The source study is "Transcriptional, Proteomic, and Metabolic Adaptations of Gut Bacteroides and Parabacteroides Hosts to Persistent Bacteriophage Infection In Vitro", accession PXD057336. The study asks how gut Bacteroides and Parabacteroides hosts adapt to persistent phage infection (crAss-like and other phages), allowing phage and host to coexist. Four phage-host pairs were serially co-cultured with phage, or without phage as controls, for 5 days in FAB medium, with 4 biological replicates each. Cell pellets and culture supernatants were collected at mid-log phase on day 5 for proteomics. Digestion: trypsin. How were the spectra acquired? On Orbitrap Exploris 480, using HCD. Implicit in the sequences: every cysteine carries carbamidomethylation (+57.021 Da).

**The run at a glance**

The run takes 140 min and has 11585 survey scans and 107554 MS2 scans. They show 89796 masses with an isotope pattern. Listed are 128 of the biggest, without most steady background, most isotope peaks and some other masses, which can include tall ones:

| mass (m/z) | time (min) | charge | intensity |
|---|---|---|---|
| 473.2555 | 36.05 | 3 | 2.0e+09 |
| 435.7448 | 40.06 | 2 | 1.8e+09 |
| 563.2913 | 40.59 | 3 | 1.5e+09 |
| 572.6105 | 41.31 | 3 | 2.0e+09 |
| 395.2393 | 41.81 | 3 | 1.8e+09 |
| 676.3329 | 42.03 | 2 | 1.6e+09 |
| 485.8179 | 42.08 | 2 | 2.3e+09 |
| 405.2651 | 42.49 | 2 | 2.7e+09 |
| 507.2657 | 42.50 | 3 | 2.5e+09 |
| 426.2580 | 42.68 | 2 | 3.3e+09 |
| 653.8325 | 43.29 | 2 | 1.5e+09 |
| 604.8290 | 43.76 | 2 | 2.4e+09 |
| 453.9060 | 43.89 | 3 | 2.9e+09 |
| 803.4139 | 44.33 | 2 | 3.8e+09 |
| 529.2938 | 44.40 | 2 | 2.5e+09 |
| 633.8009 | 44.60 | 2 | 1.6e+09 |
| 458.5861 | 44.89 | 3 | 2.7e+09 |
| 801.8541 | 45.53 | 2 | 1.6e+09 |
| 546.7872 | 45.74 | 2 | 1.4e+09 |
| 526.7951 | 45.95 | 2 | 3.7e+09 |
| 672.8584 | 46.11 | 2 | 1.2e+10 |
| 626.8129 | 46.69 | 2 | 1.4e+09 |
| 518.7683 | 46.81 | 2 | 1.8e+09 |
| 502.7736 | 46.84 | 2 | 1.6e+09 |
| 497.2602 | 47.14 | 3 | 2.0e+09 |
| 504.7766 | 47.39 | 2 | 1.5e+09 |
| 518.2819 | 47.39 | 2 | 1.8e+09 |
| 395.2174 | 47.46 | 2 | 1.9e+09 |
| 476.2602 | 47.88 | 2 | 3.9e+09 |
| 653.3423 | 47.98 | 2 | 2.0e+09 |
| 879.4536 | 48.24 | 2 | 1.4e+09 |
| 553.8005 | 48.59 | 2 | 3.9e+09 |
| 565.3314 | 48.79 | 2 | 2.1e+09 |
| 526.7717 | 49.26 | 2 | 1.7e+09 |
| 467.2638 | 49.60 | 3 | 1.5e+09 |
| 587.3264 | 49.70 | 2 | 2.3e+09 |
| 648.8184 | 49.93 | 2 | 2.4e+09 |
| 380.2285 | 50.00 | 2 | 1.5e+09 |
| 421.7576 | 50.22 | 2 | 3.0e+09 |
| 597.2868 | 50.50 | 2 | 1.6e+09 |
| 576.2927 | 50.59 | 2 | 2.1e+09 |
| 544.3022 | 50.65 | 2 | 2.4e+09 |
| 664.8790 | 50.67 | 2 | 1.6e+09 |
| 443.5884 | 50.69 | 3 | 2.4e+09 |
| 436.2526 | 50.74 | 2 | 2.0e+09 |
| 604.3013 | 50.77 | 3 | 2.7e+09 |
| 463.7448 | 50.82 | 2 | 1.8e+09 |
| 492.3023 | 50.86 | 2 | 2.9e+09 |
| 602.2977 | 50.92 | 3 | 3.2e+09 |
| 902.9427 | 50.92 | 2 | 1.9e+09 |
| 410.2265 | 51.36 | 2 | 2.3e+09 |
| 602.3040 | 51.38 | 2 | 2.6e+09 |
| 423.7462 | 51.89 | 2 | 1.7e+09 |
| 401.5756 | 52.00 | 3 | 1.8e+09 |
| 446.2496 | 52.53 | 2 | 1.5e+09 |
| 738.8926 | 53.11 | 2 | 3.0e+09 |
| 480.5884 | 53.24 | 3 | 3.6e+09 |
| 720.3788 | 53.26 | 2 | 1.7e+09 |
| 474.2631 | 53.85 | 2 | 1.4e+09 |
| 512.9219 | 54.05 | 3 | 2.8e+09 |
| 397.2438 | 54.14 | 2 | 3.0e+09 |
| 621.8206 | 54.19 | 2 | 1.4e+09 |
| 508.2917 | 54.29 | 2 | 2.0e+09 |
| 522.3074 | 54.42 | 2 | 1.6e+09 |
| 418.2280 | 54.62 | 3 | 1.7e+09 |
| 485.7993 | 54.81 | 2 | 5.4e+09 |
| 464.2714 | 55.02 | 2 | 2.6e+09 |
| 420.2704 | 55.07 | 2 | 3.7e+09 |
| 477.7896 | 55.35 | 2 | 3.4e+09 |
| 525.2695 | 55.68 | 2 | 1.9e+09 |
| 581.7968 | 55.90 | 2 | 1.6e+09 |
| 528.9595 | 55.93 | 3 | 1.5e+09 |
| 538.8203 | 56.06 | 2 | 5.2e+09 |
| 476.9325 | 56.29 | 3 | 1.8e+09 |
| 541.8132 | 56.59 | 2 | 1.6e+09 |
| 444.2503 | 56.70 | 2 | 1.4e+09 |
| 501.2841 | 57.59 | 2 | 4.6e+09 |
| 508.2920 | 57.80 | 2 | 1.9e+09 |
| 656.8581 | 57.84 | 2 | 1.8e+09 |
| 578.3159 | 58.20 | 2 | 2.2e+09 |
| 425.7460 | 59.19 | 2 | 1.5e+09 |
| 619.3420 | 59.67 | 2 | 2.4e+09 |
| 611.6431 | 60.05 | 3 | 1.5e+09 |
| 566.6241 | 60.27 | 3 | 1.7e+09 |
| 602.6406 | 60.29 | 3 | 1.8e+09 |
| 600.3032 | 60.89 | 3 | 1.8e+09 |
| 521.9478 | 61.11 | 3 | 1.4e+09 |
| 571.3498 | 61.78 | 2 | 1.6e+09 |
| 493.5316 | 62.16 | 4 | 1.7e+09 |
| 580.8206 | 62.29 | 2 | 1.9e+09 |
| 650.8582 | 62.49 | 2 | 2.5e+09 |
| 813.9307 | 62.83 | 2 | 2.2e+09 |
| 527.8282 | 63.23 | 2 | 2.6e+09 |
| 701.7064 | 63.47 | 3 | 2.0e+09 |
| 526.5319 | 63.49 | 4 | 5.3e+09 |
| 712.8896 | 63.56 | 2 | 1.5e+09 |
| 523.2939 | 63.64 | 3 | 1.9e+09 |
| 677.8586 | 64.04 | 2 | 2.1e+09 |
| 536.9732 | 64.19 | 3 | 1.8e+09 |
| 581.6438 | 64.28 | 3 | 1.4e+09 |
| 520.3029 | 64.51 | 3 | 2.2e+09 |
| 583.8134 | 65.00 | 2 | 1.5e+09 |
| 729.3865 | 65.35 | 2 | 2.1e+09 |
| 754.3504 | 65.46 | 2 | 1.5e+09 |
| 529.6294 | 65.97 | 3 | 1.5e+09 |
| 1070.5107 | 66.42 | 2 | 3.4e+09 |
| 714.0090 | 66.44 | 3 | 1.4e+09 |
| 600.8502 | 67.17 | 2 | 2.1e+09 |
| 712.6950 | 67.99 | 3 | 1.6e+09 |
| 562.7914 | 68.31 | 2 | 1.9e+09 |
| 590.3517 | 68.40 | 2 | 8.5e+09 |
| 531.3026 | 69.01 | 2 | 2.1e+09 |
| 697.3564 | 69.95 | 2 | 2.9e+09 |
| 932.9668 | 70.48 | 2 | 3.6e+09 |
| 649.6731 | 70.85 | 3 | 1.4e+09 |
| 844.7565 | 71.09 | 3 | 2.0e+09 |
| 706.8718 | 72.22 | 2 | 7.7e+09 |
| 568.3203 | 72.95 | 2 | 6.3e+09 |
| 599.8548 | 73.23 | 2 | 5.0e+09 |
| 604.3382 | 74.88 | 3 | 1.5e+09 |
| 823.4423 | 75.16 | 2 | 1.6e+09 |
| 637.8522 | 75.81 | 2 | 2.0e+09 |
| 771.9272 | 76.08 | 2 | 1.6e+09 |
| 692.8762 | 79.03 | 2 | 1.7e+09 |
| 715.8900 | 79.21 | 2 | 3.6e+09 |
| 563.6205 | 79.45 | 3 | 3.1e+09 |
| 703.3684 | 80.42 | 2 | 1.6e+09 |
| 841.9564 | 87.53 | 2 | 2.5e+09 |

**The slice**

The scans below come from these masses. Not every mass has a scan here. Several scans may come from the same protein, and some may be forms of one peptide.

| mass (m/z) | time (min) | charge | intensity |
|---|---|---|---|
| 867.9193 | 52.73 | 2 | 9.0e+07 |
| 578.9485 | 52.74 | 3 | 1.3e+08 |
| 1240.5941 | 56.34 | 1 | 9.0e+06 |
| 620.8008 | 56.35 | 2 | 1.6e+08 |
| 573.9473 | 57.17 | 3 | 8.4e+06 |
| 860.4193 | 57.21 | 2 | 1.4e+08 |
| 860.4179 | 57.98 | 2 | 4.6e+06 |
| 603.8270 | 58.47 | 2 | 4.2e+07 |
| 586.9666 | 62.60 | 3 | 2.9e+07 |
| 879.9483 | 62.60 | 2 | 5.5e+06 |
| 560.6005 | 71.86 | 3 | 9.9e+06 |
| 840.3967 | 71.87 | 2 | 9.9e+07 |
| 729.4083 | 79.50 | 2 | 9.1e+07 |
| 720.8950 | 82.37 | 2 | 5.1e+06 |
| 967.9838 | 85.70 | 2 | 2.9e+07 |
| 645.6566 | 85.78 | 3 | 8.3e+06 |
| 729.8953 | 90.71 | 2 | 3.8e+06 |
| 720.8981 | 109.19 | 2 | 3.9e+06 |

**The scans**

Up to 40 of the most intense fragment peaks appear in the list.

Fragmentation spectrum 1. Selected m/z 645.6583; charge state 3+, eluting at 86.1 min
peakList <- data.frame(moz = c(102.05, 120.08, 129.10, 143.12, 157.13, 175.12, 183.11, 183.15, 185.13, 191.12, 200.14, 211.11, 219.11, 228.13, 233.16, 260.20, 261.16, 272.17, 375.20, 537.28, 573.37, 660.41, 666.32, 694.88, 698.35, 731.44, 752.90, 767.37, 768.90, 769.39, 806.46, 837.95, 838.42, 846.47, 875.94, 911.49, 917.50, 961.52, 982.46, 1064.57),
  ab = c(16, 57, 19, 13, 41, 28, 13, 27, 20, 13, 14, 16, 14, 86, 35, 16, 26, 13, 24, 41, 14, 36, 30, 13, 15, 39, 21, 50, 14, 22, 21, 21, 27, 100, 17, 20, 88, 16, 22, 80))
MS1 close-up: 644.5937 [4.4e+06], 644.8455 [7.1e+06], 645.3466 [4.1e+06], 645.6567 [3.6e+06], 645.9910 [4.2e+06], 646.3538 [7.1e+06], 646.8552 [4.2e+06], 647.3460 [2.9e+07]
Fragment ions:
| m/z | ion |
|---|---|
| 102.05 | imm E |
| 120.08 | imm F |
| 157.13 | a2 |
| 175.12 | y1 |
| 185.13 | b2 |
| 537.28 | y4 |
| 666.32 | y5 |
| 767.37 | y6 |
| 982.46 | y9 |
Top hit: ALPIGPFEGAGSATESFQR, probability 0.90
Source protein: TonB-dependent Receptor Plug Domain protein (BILFYP9_00454, A0A6N2R4F3, Bacteroides intestinalis)
Apparently also in the isolation window: LNFADASTALLR (2+), giving b2 228.13, b3 375.20, y5 573.37, y6 660.41, y7 731.44, y8 846.47, y9 917.50, y10 1064.57

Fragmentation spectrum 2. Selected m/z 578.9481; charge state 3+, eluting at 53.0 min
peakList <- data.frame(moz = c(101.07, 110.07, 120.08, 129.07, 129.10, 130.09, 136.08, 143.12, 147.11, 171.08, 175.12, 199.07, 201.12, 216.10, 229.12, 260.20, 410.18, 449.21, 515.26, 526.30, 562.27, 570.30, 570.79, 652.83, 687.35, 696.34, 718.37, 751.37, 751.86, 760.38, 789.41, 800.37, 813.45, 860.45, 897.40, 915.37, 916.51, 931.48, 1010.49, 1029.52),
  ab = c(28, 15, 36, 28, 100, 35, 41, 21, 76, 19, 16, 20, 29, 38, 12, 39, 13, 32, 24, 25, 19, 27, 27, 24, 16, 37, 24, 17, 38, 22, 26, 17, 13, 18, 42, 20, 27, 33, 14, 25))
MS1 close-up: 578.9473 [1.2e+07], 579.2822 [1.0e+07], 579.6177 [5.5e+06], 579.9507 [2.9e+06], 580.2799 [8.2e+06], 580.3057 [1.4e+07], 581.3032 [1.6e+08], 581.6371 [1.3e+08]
Fragment ions:
| m/z | ion |
|---|---|
| 101.07 | imm Q |
| 120.08 | imm F |
| 129.10 | y1-H2O |
| 130.09 | y1-NH3 |
| 136.08 | imm Y |
| 147.11 | y1 |
| 199.07 | b2-NH3 |
| 216.10 | b2 |
| 260.20 | y2 |
| 515.26 | y8²⁺ |
| 570.79 | y9-NH3²⁺ |
| 652.83 | y10²⁺ |
| 696.34 | y11²⁺ |
| 751.37 | y12-H2O²⁺ |
| 751.86 | y12-NH3²⁺ |
| 760.38 | y12²⁺ |
| 813.45 | y6 |
| 1029.52 | y8 |
Top hit: TNQSFQSEKDFYIK, probability 0.99
Source protein: TonB-dependent Receptor Plug Domain protein (BILFYP9_00454, A0A6N2R4F3, Bacteroides intestinalis)

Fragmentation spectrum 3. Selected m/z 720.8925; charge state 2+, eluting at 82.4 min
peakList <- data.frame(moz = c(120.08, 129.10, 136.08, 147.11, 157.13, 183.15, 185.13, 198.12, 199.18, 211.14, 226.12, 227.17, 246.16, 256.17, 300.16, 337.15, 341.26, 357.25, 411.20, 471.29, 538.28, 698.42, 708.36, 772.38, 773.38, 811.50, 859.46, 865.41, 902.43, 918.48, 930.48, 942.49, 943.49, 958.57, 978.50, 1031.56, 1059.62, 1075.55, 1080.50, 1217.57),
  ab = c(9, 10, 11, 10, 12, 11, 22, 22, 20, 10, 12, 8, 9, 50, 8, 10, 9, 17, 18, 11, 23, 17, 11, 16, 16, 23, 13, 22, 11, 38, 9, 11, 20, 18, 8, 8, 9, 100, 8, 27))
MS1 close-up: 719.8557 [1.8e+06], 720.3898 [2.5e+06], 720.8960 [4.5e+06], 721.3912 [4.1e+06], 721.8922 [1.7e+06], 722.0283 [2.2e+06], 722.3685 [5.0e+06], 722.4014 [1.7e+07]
Fragment ions:
| m/z | ion |
|---|---|
| 120.08 | imm F |
| 129.10 | y1-H2O |
| 147.11 | y1 |
| 357.25 | y3 |
| 471.29 | y4 |
| 698.42 | y6 |
| 811.50 | y7 |
| 958.57 | y8 |
| 1059.62 | y9 |
Top hit: IN(-nh3)GNTFININPIK, probability 0.45 or INGN(-nh3)TFININPIK, probability 0.30
Localization is not certain.
Source protein: TonB-dependent Receptor Plug Domain protein (BILFYP9_00454, A0A6N2R4F3, Bacteroides intestinalis), if the peptide is right

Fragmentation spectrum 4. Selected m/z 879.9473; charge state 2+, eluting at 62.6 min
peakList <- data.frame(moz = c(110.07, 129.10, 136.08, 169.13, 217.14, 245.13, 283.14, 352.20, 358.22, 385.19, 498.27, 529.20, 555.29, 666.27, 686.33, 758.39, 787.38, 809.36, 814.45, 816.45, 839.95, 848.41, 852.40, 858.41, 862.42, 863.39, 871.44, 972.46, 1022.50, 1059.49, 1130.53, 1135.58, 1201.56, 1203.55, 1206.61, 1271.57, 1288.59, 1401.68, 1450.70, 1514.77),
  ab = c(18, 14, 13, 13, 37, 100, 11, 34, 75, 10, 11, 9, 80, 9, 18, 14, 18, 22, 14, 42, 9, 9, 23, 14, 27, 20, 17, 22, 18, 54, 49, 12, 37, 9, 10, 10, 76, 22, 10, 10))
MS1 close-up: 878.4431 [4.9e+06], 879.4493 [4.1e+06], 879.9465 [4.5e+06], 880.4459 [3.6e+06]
Fragment ions:
| m/z | ion |
|---|---|
| 110.07 | imm H |
| 129.10 | y1-H2O |
| 217.14 | a2 |
| 245.13 | b2 |
| 358.22 | b3 |
| 555.29 | y5 |
| 686.33 | y6 |
| 787.38 | y7 |
| 858.41 | y8 |
| 871.44 | precursor-NH3²⁺ |
| 972.46 | y9 |
| 1059.49 | y10 |
| 1130.53 | y11 |
| 1201.56 | y12 |
| 1271.57 | y13-NH3 |
| 1288.59 | y13 |
| 1401.68 | y14 |
| 1514.77 | y15 |
Top hit: LMLLSAASNATMPSHSK, probability 0.99
Source protein: TonB-dependent Receptor Plug Domain protein (BILFYP9_00454, A0A6N2R4F3, Bacteroides intestinalis)

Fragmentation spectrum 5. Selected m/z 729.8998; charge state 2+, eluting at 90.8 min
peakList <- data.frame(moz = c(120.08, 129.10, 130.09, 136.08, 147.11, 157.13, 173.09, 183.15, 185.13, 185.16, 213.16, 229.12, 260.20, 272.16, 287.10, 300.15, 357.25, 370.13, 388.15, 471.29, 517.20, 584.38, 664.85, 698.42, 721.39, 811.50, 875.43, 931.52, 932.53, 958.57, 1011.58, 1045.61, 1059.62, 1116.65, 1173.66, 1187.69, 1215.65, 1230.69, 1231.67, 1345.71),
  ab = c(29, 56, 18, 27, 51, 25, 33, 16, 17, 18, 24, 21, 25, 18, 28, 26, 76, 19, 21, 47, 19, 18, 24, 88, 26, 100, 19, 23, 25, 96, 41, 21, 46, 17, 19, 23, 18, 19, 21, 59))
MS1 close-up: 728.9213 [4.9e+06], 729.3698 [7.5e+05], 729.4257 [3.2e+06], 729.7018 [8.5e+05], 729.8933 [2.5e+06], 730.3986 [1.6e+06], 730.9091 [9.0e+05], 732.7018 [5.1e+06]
Fragment ions:
| m/z | ion |
|---|---|
| 120.08 | imm F |
| 129.10 | y1-H2O |
| 130.09 | y1-NH3 |
| 147.11 | y1 |
| 229.12 | b2 |
| 260.20 | y2 |
| 287.10 | N(deam)GN internal |
| 357.25 | y3 |
| 388.15 | N(deam)GNT internal |
| 471.29 | y4 |
| 584.38 | y5 |
| 664.85 | y12-NH3²⁺ |
| 698.42 | y6 |
| 721.39 | precursor-NH3²⁺ |
| 811.50 | y7 |
| 875.43 | b8 |
| 958.57 | y8 |
| 1059.62 | y9 |
| 1173.66 | y10 |
| 1230.69 | y11 |
| 1345.71 | y12 |
Top hit: IN(deam)GNTFININPIK, probability 0.99
Source protein: TonB-dependent Receptor Plug Domain protein (BILFYP9_00454, A0A6N2R4F3, Bacteroides intestinalis)

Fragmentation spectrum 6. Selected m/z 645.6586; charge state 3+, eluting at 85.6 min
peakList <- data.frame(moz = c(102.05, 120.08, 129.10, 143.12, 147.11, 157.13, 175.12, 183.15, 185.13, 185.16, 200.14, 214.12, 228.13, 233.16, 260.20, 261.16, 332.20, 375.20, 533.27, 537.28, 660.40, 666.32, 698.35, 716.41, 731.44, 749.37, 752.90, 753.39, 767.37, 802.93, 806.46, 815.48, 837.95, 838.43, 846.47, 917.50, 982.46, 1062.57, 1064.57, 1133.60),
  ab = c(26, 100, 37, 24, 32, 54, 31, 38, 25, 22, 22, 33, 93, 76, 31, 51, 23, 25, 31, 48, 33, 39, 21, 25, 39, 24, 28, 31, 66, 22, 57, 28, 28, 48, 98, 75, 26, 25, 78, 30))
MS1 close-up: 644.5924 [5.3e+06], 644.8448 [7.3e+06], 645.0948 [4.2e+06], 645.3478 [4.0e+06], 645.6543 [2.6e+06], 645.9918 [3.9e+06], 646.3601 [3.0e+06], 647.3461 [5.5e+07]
The same precursor as scan 1 and at about the same time. The peaks in common include that scan's b2, y1, y4, y5, y6 and y9.
Fragment ions:
| m/z | ion |
|---|---|
| 102.05 | imm E |
| 120.08 | imm F |
| 157.13 | a2 |
| 175.12 | y1 |
| 185.13 | b2 |
| 537.28 | y4 |
| 666.32 | y5 |
| 767.37 | y6 |
| 982.46 | y9 |
Top hit: ALPIGPFEGAGSATESFQR, probability 0.90
Source protein: TonB-dependent Receptor Plug Domain protein (BILFYP9_00454, A0A6N2R4F3, Bacteroides intestinalis)
Apparently also in the isolation window: LNFADASTALLR (2+), giving b2 228.13, b3 375.20, y6 660.40, y7 731.44, y8 846.47, y9 917.50, y10 1064.57

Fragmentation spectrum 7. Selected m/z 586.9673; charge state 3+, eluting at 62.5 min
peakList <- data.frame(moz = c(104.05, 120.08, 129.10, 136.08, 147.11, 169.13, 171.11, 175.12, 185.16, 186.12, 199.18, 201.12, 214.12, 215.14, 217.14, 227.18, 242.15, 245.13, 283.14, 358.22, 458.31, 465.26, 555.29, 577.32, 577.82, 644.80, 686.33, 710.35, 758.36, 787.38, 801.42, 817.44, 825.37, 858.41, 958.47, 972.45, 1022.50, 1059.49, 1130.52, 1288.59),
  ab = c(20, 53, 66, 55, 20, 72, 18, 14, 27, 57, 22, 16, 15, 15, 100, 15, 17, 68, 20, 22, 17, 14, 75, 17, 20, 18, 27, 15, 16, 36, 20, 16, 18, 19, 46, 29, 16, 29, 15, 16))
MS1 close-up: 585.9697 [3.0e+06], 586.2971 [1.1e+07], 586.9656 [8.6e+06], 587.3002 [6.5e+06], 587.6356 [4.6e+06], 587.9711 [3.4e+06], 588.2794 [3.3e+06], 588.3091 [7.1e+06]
Same neutral mass as scan 4, at another charge and at about the same time. Recurring here: that scan's y5, y6, y7, y8, y9, y10, y11 and y13.
Fragment ions:
| m/z | ion |
|---|---|
| 104.05 | imm M |
| 129.10 | y1-H2O |
| 147.11 | y1 |
| 199.18 | LL-CO internal |
| 201.12 | LS internal |
| 217.14 | a2 |
| 227.18 | LL internal |
| 245.13 | b2 |
| 358.22 | b3 |
| 555.29 | y5 |
| 644.80 | y13²⁺ |
| 686.33 | y6 |
| 787.38 | y7 |
| 858.41 | y8 |
| 972.45 | y9 |
| 1059.49 | y10 |
| 1130.52 | y11 |
| 1288.59 | y13 |
Top hit: LMLLSAASNATMPSHSK, probability 0.99
Source protein: TonB-dependent Receptor Plug Domain protein (BILFYP9_00454, A0A6N2R4F3, Bacteroides intestinalis)

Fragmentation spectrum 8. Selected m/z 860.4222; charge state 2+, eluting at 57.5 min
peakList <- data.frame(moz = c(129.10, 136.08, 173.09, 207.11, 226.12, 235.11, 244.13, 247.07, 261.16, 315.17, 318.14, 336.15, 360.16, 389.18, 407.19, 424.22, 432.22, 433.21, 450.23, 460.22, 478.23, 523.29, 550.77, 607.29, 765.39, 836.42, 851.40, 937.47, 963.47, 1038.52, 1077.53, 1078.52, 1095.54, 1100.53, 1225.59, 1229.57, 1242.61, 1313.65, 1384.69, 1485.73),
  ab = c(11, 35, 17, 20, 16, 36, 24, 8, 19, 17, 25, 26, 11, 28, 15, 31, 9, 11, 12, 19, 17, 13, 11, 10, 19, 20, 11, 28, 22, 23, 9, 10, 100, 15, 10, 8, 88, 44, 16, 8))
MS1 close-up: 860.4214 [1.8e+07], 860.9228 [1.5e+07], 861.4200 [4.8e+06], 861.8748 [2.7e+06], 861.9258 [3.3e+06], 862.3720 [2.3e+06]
Fragment ions:
| m/z | ion |
|---|---|
| 129.10 | y1-H2O |
| 136.08 | imm Y |
| 173.09 | AT internal |
| 207.11 | a2 |
| 235.11 | b2 |
| 244.13 | y2-NH3 |
| 261.16 | y2 |
| 315.17 | ATAA internal |
| 318.14 | b3-H2O |
| 336.15 | b3 |
| 389.18 | b4-H2O |
| 407.19 | b4 |
| 424.22 | y3 |
| 450.23 | a5 |
| 460.22 | b5-H2O |
| 478.23 | b5 |
| 523.29 | y4 |
| 607.29 | b6-H2O |
| 765.39 | y6 |
| 836.42 | y7 |
| 937.47 | y8 |
| 1038.52 | y9 |
| 1077.53 | y10-H2O |
| 1078.52 | y10-NH3 |
| 1095.54 | y10 |
| 1225.59 | y11-NH3 |
| 1242.61 | y11 |
| 1313.65 | y12 |
| 1384.69 | y13 |
| 1485.73 | y14 |
Top hit: YATAAFGTTANQVYNK, probability 0.99
Source protein: TonB-dependent Receptor Plug Domain protein (BILFYP9_00454, A0A6N2R4F3, Bacteroides intestinalis)

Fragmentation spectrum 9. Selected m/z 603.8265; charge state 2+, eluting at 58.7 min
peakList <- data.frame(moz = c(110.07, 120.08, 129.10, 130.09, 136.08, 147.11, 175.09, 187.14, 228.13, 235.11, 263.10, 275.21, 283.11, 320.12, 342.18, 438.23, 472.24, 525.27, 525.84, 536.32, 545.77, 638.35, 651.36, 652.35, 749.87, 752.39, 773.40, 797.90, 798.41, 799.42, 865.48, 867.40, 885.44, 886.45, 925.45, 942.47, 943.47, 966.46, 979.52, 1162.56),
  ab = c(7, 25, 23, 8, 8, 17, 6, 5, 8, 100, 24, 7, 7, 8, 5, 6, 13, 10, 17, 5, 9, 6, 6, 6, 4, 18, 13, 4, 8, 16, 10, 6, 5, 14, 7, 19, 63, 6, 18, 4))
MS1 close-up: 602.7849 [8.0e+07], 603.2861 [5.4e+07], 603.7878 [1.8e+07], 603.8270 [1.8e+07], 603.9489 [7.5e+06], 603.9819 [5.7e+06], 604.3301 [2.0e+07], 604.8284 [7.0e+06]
Fragment ions:
| m/z | ion |
|---|---|
| 129.10 | y1-H2O |
| 130.09 | y1-NH3 |
| 136.08 | imm Y |
| 147.11 | y1 |
| 228.13 | b3 |
| 342.18 | b4 |
| 438.23 | y3 |
| 525.27 | y4 |
| 638.35 | y5 |
| 752.39 | y6 |
| 865.48 | y7 |
| 979.52 | y8 |
Top hit: AGVNLNLSYQK, probability 0.99
Source protein: TonB-dependent Receptor Plug Domain protein (BILFYP9_00454, A0A6N2R4F3, Bacteroides intestinalis)
Apparently also in the isolation window: DFGSFDNFKK (2+), giving b2 263.10, y2 275.21, b3 320.12, y4 536.32, y6 798.41, y7 885.44, y8 942.47

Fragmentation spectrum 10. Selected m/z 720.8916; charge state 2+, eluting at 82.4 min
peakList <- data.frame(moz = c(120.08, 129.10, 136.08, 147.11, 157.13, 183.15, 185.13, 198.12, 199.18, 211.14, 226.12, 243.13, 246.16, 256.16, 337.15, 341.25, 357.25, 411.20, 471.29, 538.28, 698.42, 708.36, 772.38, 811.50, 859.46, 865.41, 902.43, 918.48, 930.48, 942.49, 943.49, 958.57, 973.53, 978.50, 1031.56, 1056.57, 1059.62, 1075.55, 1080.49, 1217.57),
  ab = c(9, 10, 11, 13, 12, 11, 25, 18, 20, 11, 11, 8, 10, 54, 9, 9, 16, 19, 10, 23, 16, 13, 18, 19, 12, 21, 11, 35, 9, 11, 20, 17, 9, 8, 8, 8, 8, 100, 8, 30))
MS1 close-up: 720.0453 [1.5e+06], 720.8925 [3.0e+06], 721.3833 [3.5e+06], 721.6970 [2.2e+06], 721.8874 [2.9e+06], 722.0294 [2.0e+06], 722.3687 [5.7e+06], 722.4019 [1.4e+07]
Fragment ions:
| m/z | ion |
|---|---|
| 120.08 | imm F |
| 129.10 | y1-H2O |
| 147.11 | y1 |
| 357.25 | y3 |
| 471.29 | y4 |
| 698.42 | y6 |
| 811.50 | y7 |
| 958.57 | y8 |
| 1059.62 | y9 |
Top hit: IN(-nh3)GNTFININPIK, probability 0.45 or INGN(-nh3)TFININPIK, probability 0.30
Localization is not certain.
Source protein: TonB-dependent Receptor Plug Domain protein (BILFYP9_00454, A0A6N2R4F3, Bacteroides intestinalis), if the peptide is right

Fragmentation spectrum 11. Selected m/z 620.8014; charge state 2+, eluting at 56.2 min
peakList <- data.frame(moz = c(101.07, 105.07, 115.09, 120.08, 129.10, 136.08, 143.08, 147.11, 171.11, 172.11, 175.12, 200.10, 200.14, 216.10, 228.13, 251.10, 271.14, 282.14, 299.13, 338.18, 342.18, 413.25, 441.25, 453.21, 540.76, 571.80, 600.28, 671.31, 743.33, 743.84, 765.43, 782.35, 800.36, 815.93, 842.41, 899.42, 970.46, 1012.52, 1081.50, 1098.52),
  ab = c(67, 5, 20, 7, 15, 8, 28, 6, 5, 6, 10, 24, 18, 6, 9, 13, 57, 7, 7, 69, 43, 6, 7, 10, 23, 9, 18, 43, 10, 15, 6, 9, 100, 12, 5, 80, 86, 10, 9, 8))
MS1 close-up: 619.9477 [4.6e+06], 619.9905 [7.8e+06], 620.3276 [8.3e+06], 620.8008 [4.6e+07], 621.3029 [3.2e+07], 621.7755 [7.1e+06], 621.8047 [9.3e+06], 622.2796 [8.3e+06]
Fragment ions:
| m/z | ion |
|---|---|
| 101.07 | imm Q |
| 115.09 | a2 |
| 120.08 | imm F |
| 136.08 | imm Y |
| 143.08 | b2 |
| 171.11 | AV internal |
| 172.11 | AQ-CO internal |
| 175.12 | y1 |
| 200.10 | AQ internal |
| 271.14 | b3 |
| 338.18 | y2 |
| 342.18 | b4 |
| 413.25 | a5 |
| 441.25 | b5 |
| 453.21 | y3 |
| 540.76 | y9-H2O²⁺ |
| 600.28 | y4 |
| 671.31 | y5 |
| 782.35 | y6-H2O |
| 800.36 | y6 |
| 899.42 | y7 |
| 970.46 | y8 |
| 1081.50 | y9-NH3 |
| 1098.52 | y9 |
Top hit: AAQAVEAFDYR, probability 0.99
Source protein: TonB-dependent Receptor Plug Domain protein (BILFYP9_00454, A0A6N2R4F3, Bacteroides intestinalis)

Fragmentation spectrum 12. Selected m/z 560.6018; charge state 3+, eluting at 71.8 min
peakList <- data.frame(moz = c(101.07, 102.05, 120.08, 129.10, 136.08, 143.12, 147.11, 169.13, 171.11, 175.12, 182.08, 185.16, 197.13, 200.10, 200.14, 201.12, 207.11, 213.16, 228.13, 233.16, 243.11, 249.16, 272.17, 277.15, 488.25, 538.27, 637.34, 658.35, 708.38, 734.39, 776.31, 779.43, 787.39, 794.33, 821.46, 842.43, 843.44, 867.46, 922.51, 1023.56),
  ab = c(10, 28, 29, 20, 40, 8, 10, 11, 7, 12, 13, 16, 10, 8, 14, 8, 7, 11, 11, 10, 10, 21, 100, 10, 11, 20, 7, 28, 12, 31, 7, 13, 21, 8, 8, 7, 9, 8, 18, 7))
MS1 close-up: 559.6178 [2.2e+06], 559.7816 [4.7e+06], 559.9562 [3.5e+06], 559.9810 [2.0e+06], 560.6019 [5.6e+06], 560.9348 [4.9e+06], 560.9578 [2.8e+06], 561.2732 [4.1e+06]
Fragment ions:
| m/z | ion |
|---|---|
| 101.07 | imm Q |
| 102.05 | imm E |
| 120.08 | imm F |
| 175.12 | y1 |
| 243.11 | b2 |
| 272.17 | y2 |
| 488.25 | y4 |
| 658.35 | y6 |
| 776.31 | b7-H2O |
| 787.39 | y7 |
| 794.33 | b7 |
Top hit: NQSFTSEVEGLTDPR, probability 0.99
Source protein: TonB-dependent Receptor Plug Domain protein (BILFYP9_00454, A0A6N2R4F3, Bacteroides intestinalis)

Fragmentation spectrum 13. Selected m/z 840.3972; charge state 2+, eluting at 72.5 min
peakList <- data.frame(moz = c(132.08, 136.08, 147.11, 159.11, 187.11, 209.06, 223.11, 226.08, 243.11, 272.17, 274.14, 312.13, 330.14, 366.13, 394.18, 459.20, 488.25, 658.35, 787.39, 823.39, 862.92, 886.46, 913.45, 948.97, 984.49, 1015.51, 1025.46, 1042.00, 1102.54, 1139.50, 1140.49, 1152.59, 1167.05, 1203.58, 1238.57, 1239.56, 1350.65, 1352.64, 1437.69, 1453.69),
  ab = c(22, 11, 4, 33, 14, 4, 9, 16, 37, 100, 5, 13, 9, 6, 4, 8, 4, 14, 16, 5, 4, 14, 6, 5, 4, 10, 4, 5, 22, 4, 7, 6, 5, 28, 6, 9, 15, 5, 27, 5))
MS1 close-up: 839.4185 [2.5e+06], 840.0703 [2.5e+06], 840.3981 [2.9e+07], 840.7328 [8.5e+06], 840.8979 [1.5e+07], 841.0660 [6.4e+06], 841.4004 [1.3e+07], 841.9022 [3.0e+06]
The same neutral mass as scan 12, at another charge. The peaks in common include scan 12's b2, y2, y4, y6 and y7.
Fragment ions:
| m/z | ion |
|---|---|
| 226.08 | b2-NH3 |
| 243.11 | b2 |
| 272.17 | y2 |
| 312.13 | b3-H2O |
| 330.14 | b3 |
| 459.20 | b4-H2O |
| 488.25 | y4 |
| 658.35 | y6 |
| 787.39 | y7 |
| 886.46 | y8 |
| 1015.51 | y9 |
| 1102.54 | y10 |
| 1203.58 | y11 |
| 1350.65 | y12 |
| 1437.69 | y13 |
Top hit: NQSFTSEVEGLTDPR, probability 0.99
Source protein: TonB-dependent Receptor Plug Domain protein (BILFYP9_00454, A0A6N2R4F3, Bacteroides intestinalis)

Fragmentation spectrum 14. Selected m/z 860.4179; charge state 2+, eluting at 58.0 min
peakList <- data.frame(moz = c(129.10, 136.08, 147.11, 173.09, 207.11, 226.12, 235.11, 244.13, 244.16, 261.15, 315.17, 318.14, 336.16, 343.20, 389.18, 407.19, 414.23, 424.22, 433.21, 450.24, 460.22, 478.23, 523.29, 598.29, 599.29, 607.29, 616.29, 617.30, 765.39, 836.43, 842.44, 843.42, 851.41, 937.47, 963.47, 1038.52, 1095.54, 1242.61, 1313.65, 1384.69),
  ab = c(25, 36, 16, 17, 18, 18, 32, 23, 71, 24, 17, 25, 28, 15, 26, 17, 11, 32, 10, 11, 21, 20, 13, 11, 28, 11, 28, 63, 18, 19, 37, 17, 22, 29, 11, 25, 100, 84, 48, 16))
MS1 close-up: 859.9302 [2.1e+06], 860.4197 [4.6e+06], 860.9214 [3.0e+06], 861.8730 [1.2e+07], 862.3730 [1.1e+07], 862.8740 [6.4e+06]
The same precursor as scan 8 and at about the same time. The peaks in common include scan 8's y6, y7, y8, y9, y10, y11, y12 and y13.
Fragment ions:
| m/z | ion |
|---|---|
| 129.10 | y1-H2O |
| 136.08 | imm Y |
| 147.11 | y1 |
| 173.09 | AT internal |
| 207.11 | a2 |
| 235.11 | b2 |
| 244.13 | y2-NH3 |
| 261.15 | y2 |
| 315.17 | ATAA internal |
| 318.14 | b3-H2O |
| 336.16 | b3 |
| 389.18 | b4-H2O |
| 407.19 | b4 |
| 424.22 | y3 |
| 450.24 | a5 |
| 460.22 | b5-H2O |
| 478.23 | b5 |
| 523.29 | y4 |
| 607.29 | b6-H2O |
| 765.39 | y6 |
| 836.43 | y7 |
| 851.41 | precursor-H2O²⁺ |
| 937.47 | y8 |
| 1038.52 | y9 |
| 1095.54 | y10 |
| 1242.61 | y11 |
| 1313.65 | y12 |
| 1384.69 | y13 |
Top hit: YATAAFGTTANQVYNK, probability 0.99
Source protein: TonB-dependent Receptor Plug Domain protein (BILFYP9_00454, A0A6N2R4F3, Bacteroides intestinalis)

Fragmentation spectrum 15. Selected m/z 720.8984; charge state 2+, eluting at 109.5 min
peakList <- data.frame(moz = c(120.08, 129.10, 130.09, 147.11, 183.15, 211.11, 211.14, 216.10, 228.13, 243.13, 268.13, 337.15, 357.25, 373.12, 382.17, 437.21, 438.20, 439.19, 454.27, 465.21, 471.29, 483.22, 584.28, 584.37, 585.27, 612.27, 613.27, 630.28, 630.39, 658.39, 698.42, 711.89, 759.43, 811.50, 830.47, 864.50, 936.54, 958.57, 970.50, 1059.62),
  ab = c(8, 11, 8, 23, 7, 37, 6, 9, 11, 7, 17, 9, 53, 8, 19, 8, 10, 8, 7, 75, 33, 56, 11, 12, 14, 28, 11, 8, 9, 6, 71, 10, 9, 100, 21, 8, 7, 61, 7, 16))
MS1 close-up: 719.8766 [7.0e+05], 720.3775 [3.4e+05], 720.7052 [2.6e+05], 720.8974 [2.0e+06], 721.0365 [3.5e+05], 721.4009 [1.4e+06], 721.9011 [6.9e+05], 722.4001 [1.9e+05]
Relative to scan 5, the neutral mass is about 18.00 Da lighter. The peaks in common include scan 5's y1, y3, y4, y5, y6, y7, y8 and y9.
Fragment ions:
| m/z | ion |
|---|---|
| 120.08 | imm F |
| 129.10 | y1-H2O |
| 130.09 | y1-NH3 |
| 147.11 | y1 |
| 183.15 | PI-CO internal |
| 211.11 | b2 |
| 211.14 | PI internal |
| 216.10 | NT internal |
| 228.13 | IN internal |
| 268.13 | b3 |
| 357.25 | y3 |
| 382.17 | b4 |
| 454.27 | y4-NH3 |
| 465.21 | b5-H2O |
| 471.29 | y4 |
| 483.22 | b5 |
| 584.37 | y5 |
| 612.27 | b6-H2O |
| 630.28 | b6 |
| 698.42 | y6 |
| 711.89 | precursor-H2O²⁺ |
| 811.50 | y7 |
| 958.57 | y8 |
| 970.50 | b9 |
| 1059.62 | y9 |
Top hit: IN(-nh3)GNTFININPIK, probability 0.65 or INGN(-nh3)TFININPIK, probability 0.05
Localization is not certain.
Source protein: TonB-dependent Receptor Plug Domain protein (BILFYP9_00454, A0A6N2R4F3, Bacteroides intestinalis), if the peptide is right

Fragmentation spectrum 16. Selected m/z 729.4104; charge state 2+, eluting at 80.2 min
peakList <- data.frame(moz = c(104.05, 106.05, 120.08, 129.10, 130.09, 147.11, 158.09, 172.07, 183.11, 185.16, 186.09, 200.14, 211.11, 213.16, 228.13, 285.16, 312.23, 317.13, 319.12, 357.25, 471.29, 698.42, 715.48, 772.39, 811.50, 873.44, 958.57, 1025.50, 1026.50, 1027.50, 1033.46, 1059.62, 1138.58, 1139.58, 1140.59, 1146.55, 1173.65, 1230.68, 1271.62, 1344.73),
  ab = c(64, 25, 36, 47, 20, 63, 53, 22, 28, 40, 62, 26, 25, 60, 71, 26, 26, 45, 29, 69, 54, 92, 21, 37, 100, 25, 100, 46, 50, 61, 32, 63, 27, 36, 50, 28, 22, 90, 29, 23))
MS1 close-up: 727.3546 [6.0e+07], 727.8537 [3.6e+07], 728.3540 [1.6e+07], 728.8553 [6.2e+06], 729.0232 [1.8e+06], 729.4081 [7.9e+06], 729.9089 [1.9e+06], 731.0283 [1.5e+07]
Against scan 5, this peptide measures about 0.98 Da lighter. Shared peaks include that scan's y3, y4, y6, y7, y8, y9, y10 and y11. Shifted by that mass: that scan's b2 to 228.13, y12 to 1344.73.
Fragment ions:
| m/z | ion |
|---|---|
| 120.08 | imm F |
| 129.10 | y1-H2O |
| 130.09 | y1-NH3 |
| 147.11 | y1 |
| 172.07 | NG internal |
| 200.14 | a2 |
| 211.11 | b2-NH3 |
| 228.13 | b2 |
| 285.16 | b3 |
| 357.25 | y3 |
| 471.29 | y4 |
| 698.42 | y6 |
| 811.50 | y7 |
| 958.57 | y8 |
| 1059.62 | y9 |
| 1173.65 | y10 |
| 1230.68 | y11 |
| 1344.73 | y12 |
Top hit: INGNTFININPIK, probability 0.99
Source protein: TonB-dependent Receptor Plug Domain protein (BILFYP9_00454, A0A6N2R4F3, Bacteroides intestinalis)

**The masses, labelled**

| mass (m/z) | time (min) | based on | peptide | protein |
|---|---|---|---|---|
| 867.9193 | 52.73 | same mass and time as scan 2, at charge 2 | TNQSFQSEKDFYIK | TonB-dependent Receptor Plug Domain protein (A0A6N2R4F3) |
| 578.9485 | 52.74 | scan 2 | TNQSFQSEKDFYIK | TonB-dependent Receptor Plug Domain protein (A0A6N2R4F3) |
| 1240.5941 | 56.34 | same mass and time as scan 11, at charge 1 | AAQAVEAFDYR | TonB-dependent Receptor Plug Domain protein (A0A6N2R4F3) |
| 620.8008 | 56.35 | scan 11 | AAQAVEAFDYR | TonB-dependent Receptor Plug Domain protein (A0A6N2R4F3) |
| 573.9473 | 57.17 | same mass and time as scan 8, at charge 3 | YATAAFGTTANQVYNK | TonB-dependent Receptor Plug Domain protein (A0A6N2R4F3) |
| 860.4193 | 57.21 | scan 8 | YATAAFGTTANQVYNK | TonB-dependent Receptor Plug Domain protein (A0A6N2R4F3) |
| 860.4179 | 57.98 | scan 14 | YATAAFGTTANQVYNK | TonB-dependent Receptor Plug Domain protein (A0A6N2R4F3) |
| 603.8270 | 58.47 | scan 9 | AGVNLNLSYQK | TonB-dependent Receptor Plug Domain protein (A0A6N2R4F3) |
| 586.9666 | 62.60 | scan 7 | LMLLSAASNATMPSHSK | TonB-dependent Receptor Plug Domain protein (A0A6N2R4F3) |
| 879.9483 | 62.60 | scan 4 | LMLLSAASNATMPSHSK | TonB-dependent Receptor Plug Domain protein (A0A6N2R4F3) |
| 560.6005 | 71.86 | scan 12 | NQSFTSEVEGLTDPR | TonB-dependent Receptor Plug Domain protein (A0A6N2R4F3) |
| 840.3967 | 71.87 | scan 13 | NQSFTSEVEGLTDPR | TonB-dependent Receptor Plug Domain protein (A0A6N2R4F3) |
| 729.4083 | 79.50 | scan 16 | INGNTFININPIK | TonB-dependent Receptor Plug Domain protein (A0A6N2R4F3) |
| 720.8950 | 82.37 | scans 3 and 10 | IN(-nh3)GNTFININPIK (only a guess) | TonB-dependent Receptor Plug Domain protein (A0A6N2R4F3), if the peptide is right |
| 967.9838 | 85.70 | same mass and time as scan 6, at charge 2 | ALPIGPFEGAGSATESFQR | TonB-dependent Receptor Plug Domain protein (A0A6N2R4F3) |
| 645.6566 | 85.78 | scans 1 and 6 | ALPIGPFEGAGSATESFQR | TonB-dependent Receptor Plug Domain protein (A0A6N2R4F3) |
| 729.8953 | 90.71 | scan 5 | IN(deam)GNTFININPIK | TonB-dependent Receptor Plug Domain protein (A0A6N2R4F3) |
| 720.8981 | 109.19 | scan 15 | IN(-nh3)GNTFININPIK (uncertain) | TonB-dependent Receptor Plug Domain protein (A0A6N2R4F3), if the peptide is right |

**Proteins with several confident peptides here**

- Scans 1, 2, 4, 5, 6, 7, 8, 9, 11, 12, 13, 14 and 16: 8 peptides of TonB-dependent Receptor Plug Domain protein (BILFYP9_00454, A0A6N2R4F3, Bacteroides intestinalis). These scans cover residues 272-285, 356-382, 440-452, 458-468, 473-491 and 526-557 of its 986 residues. Scans 3, 10 and 15 may belong here too.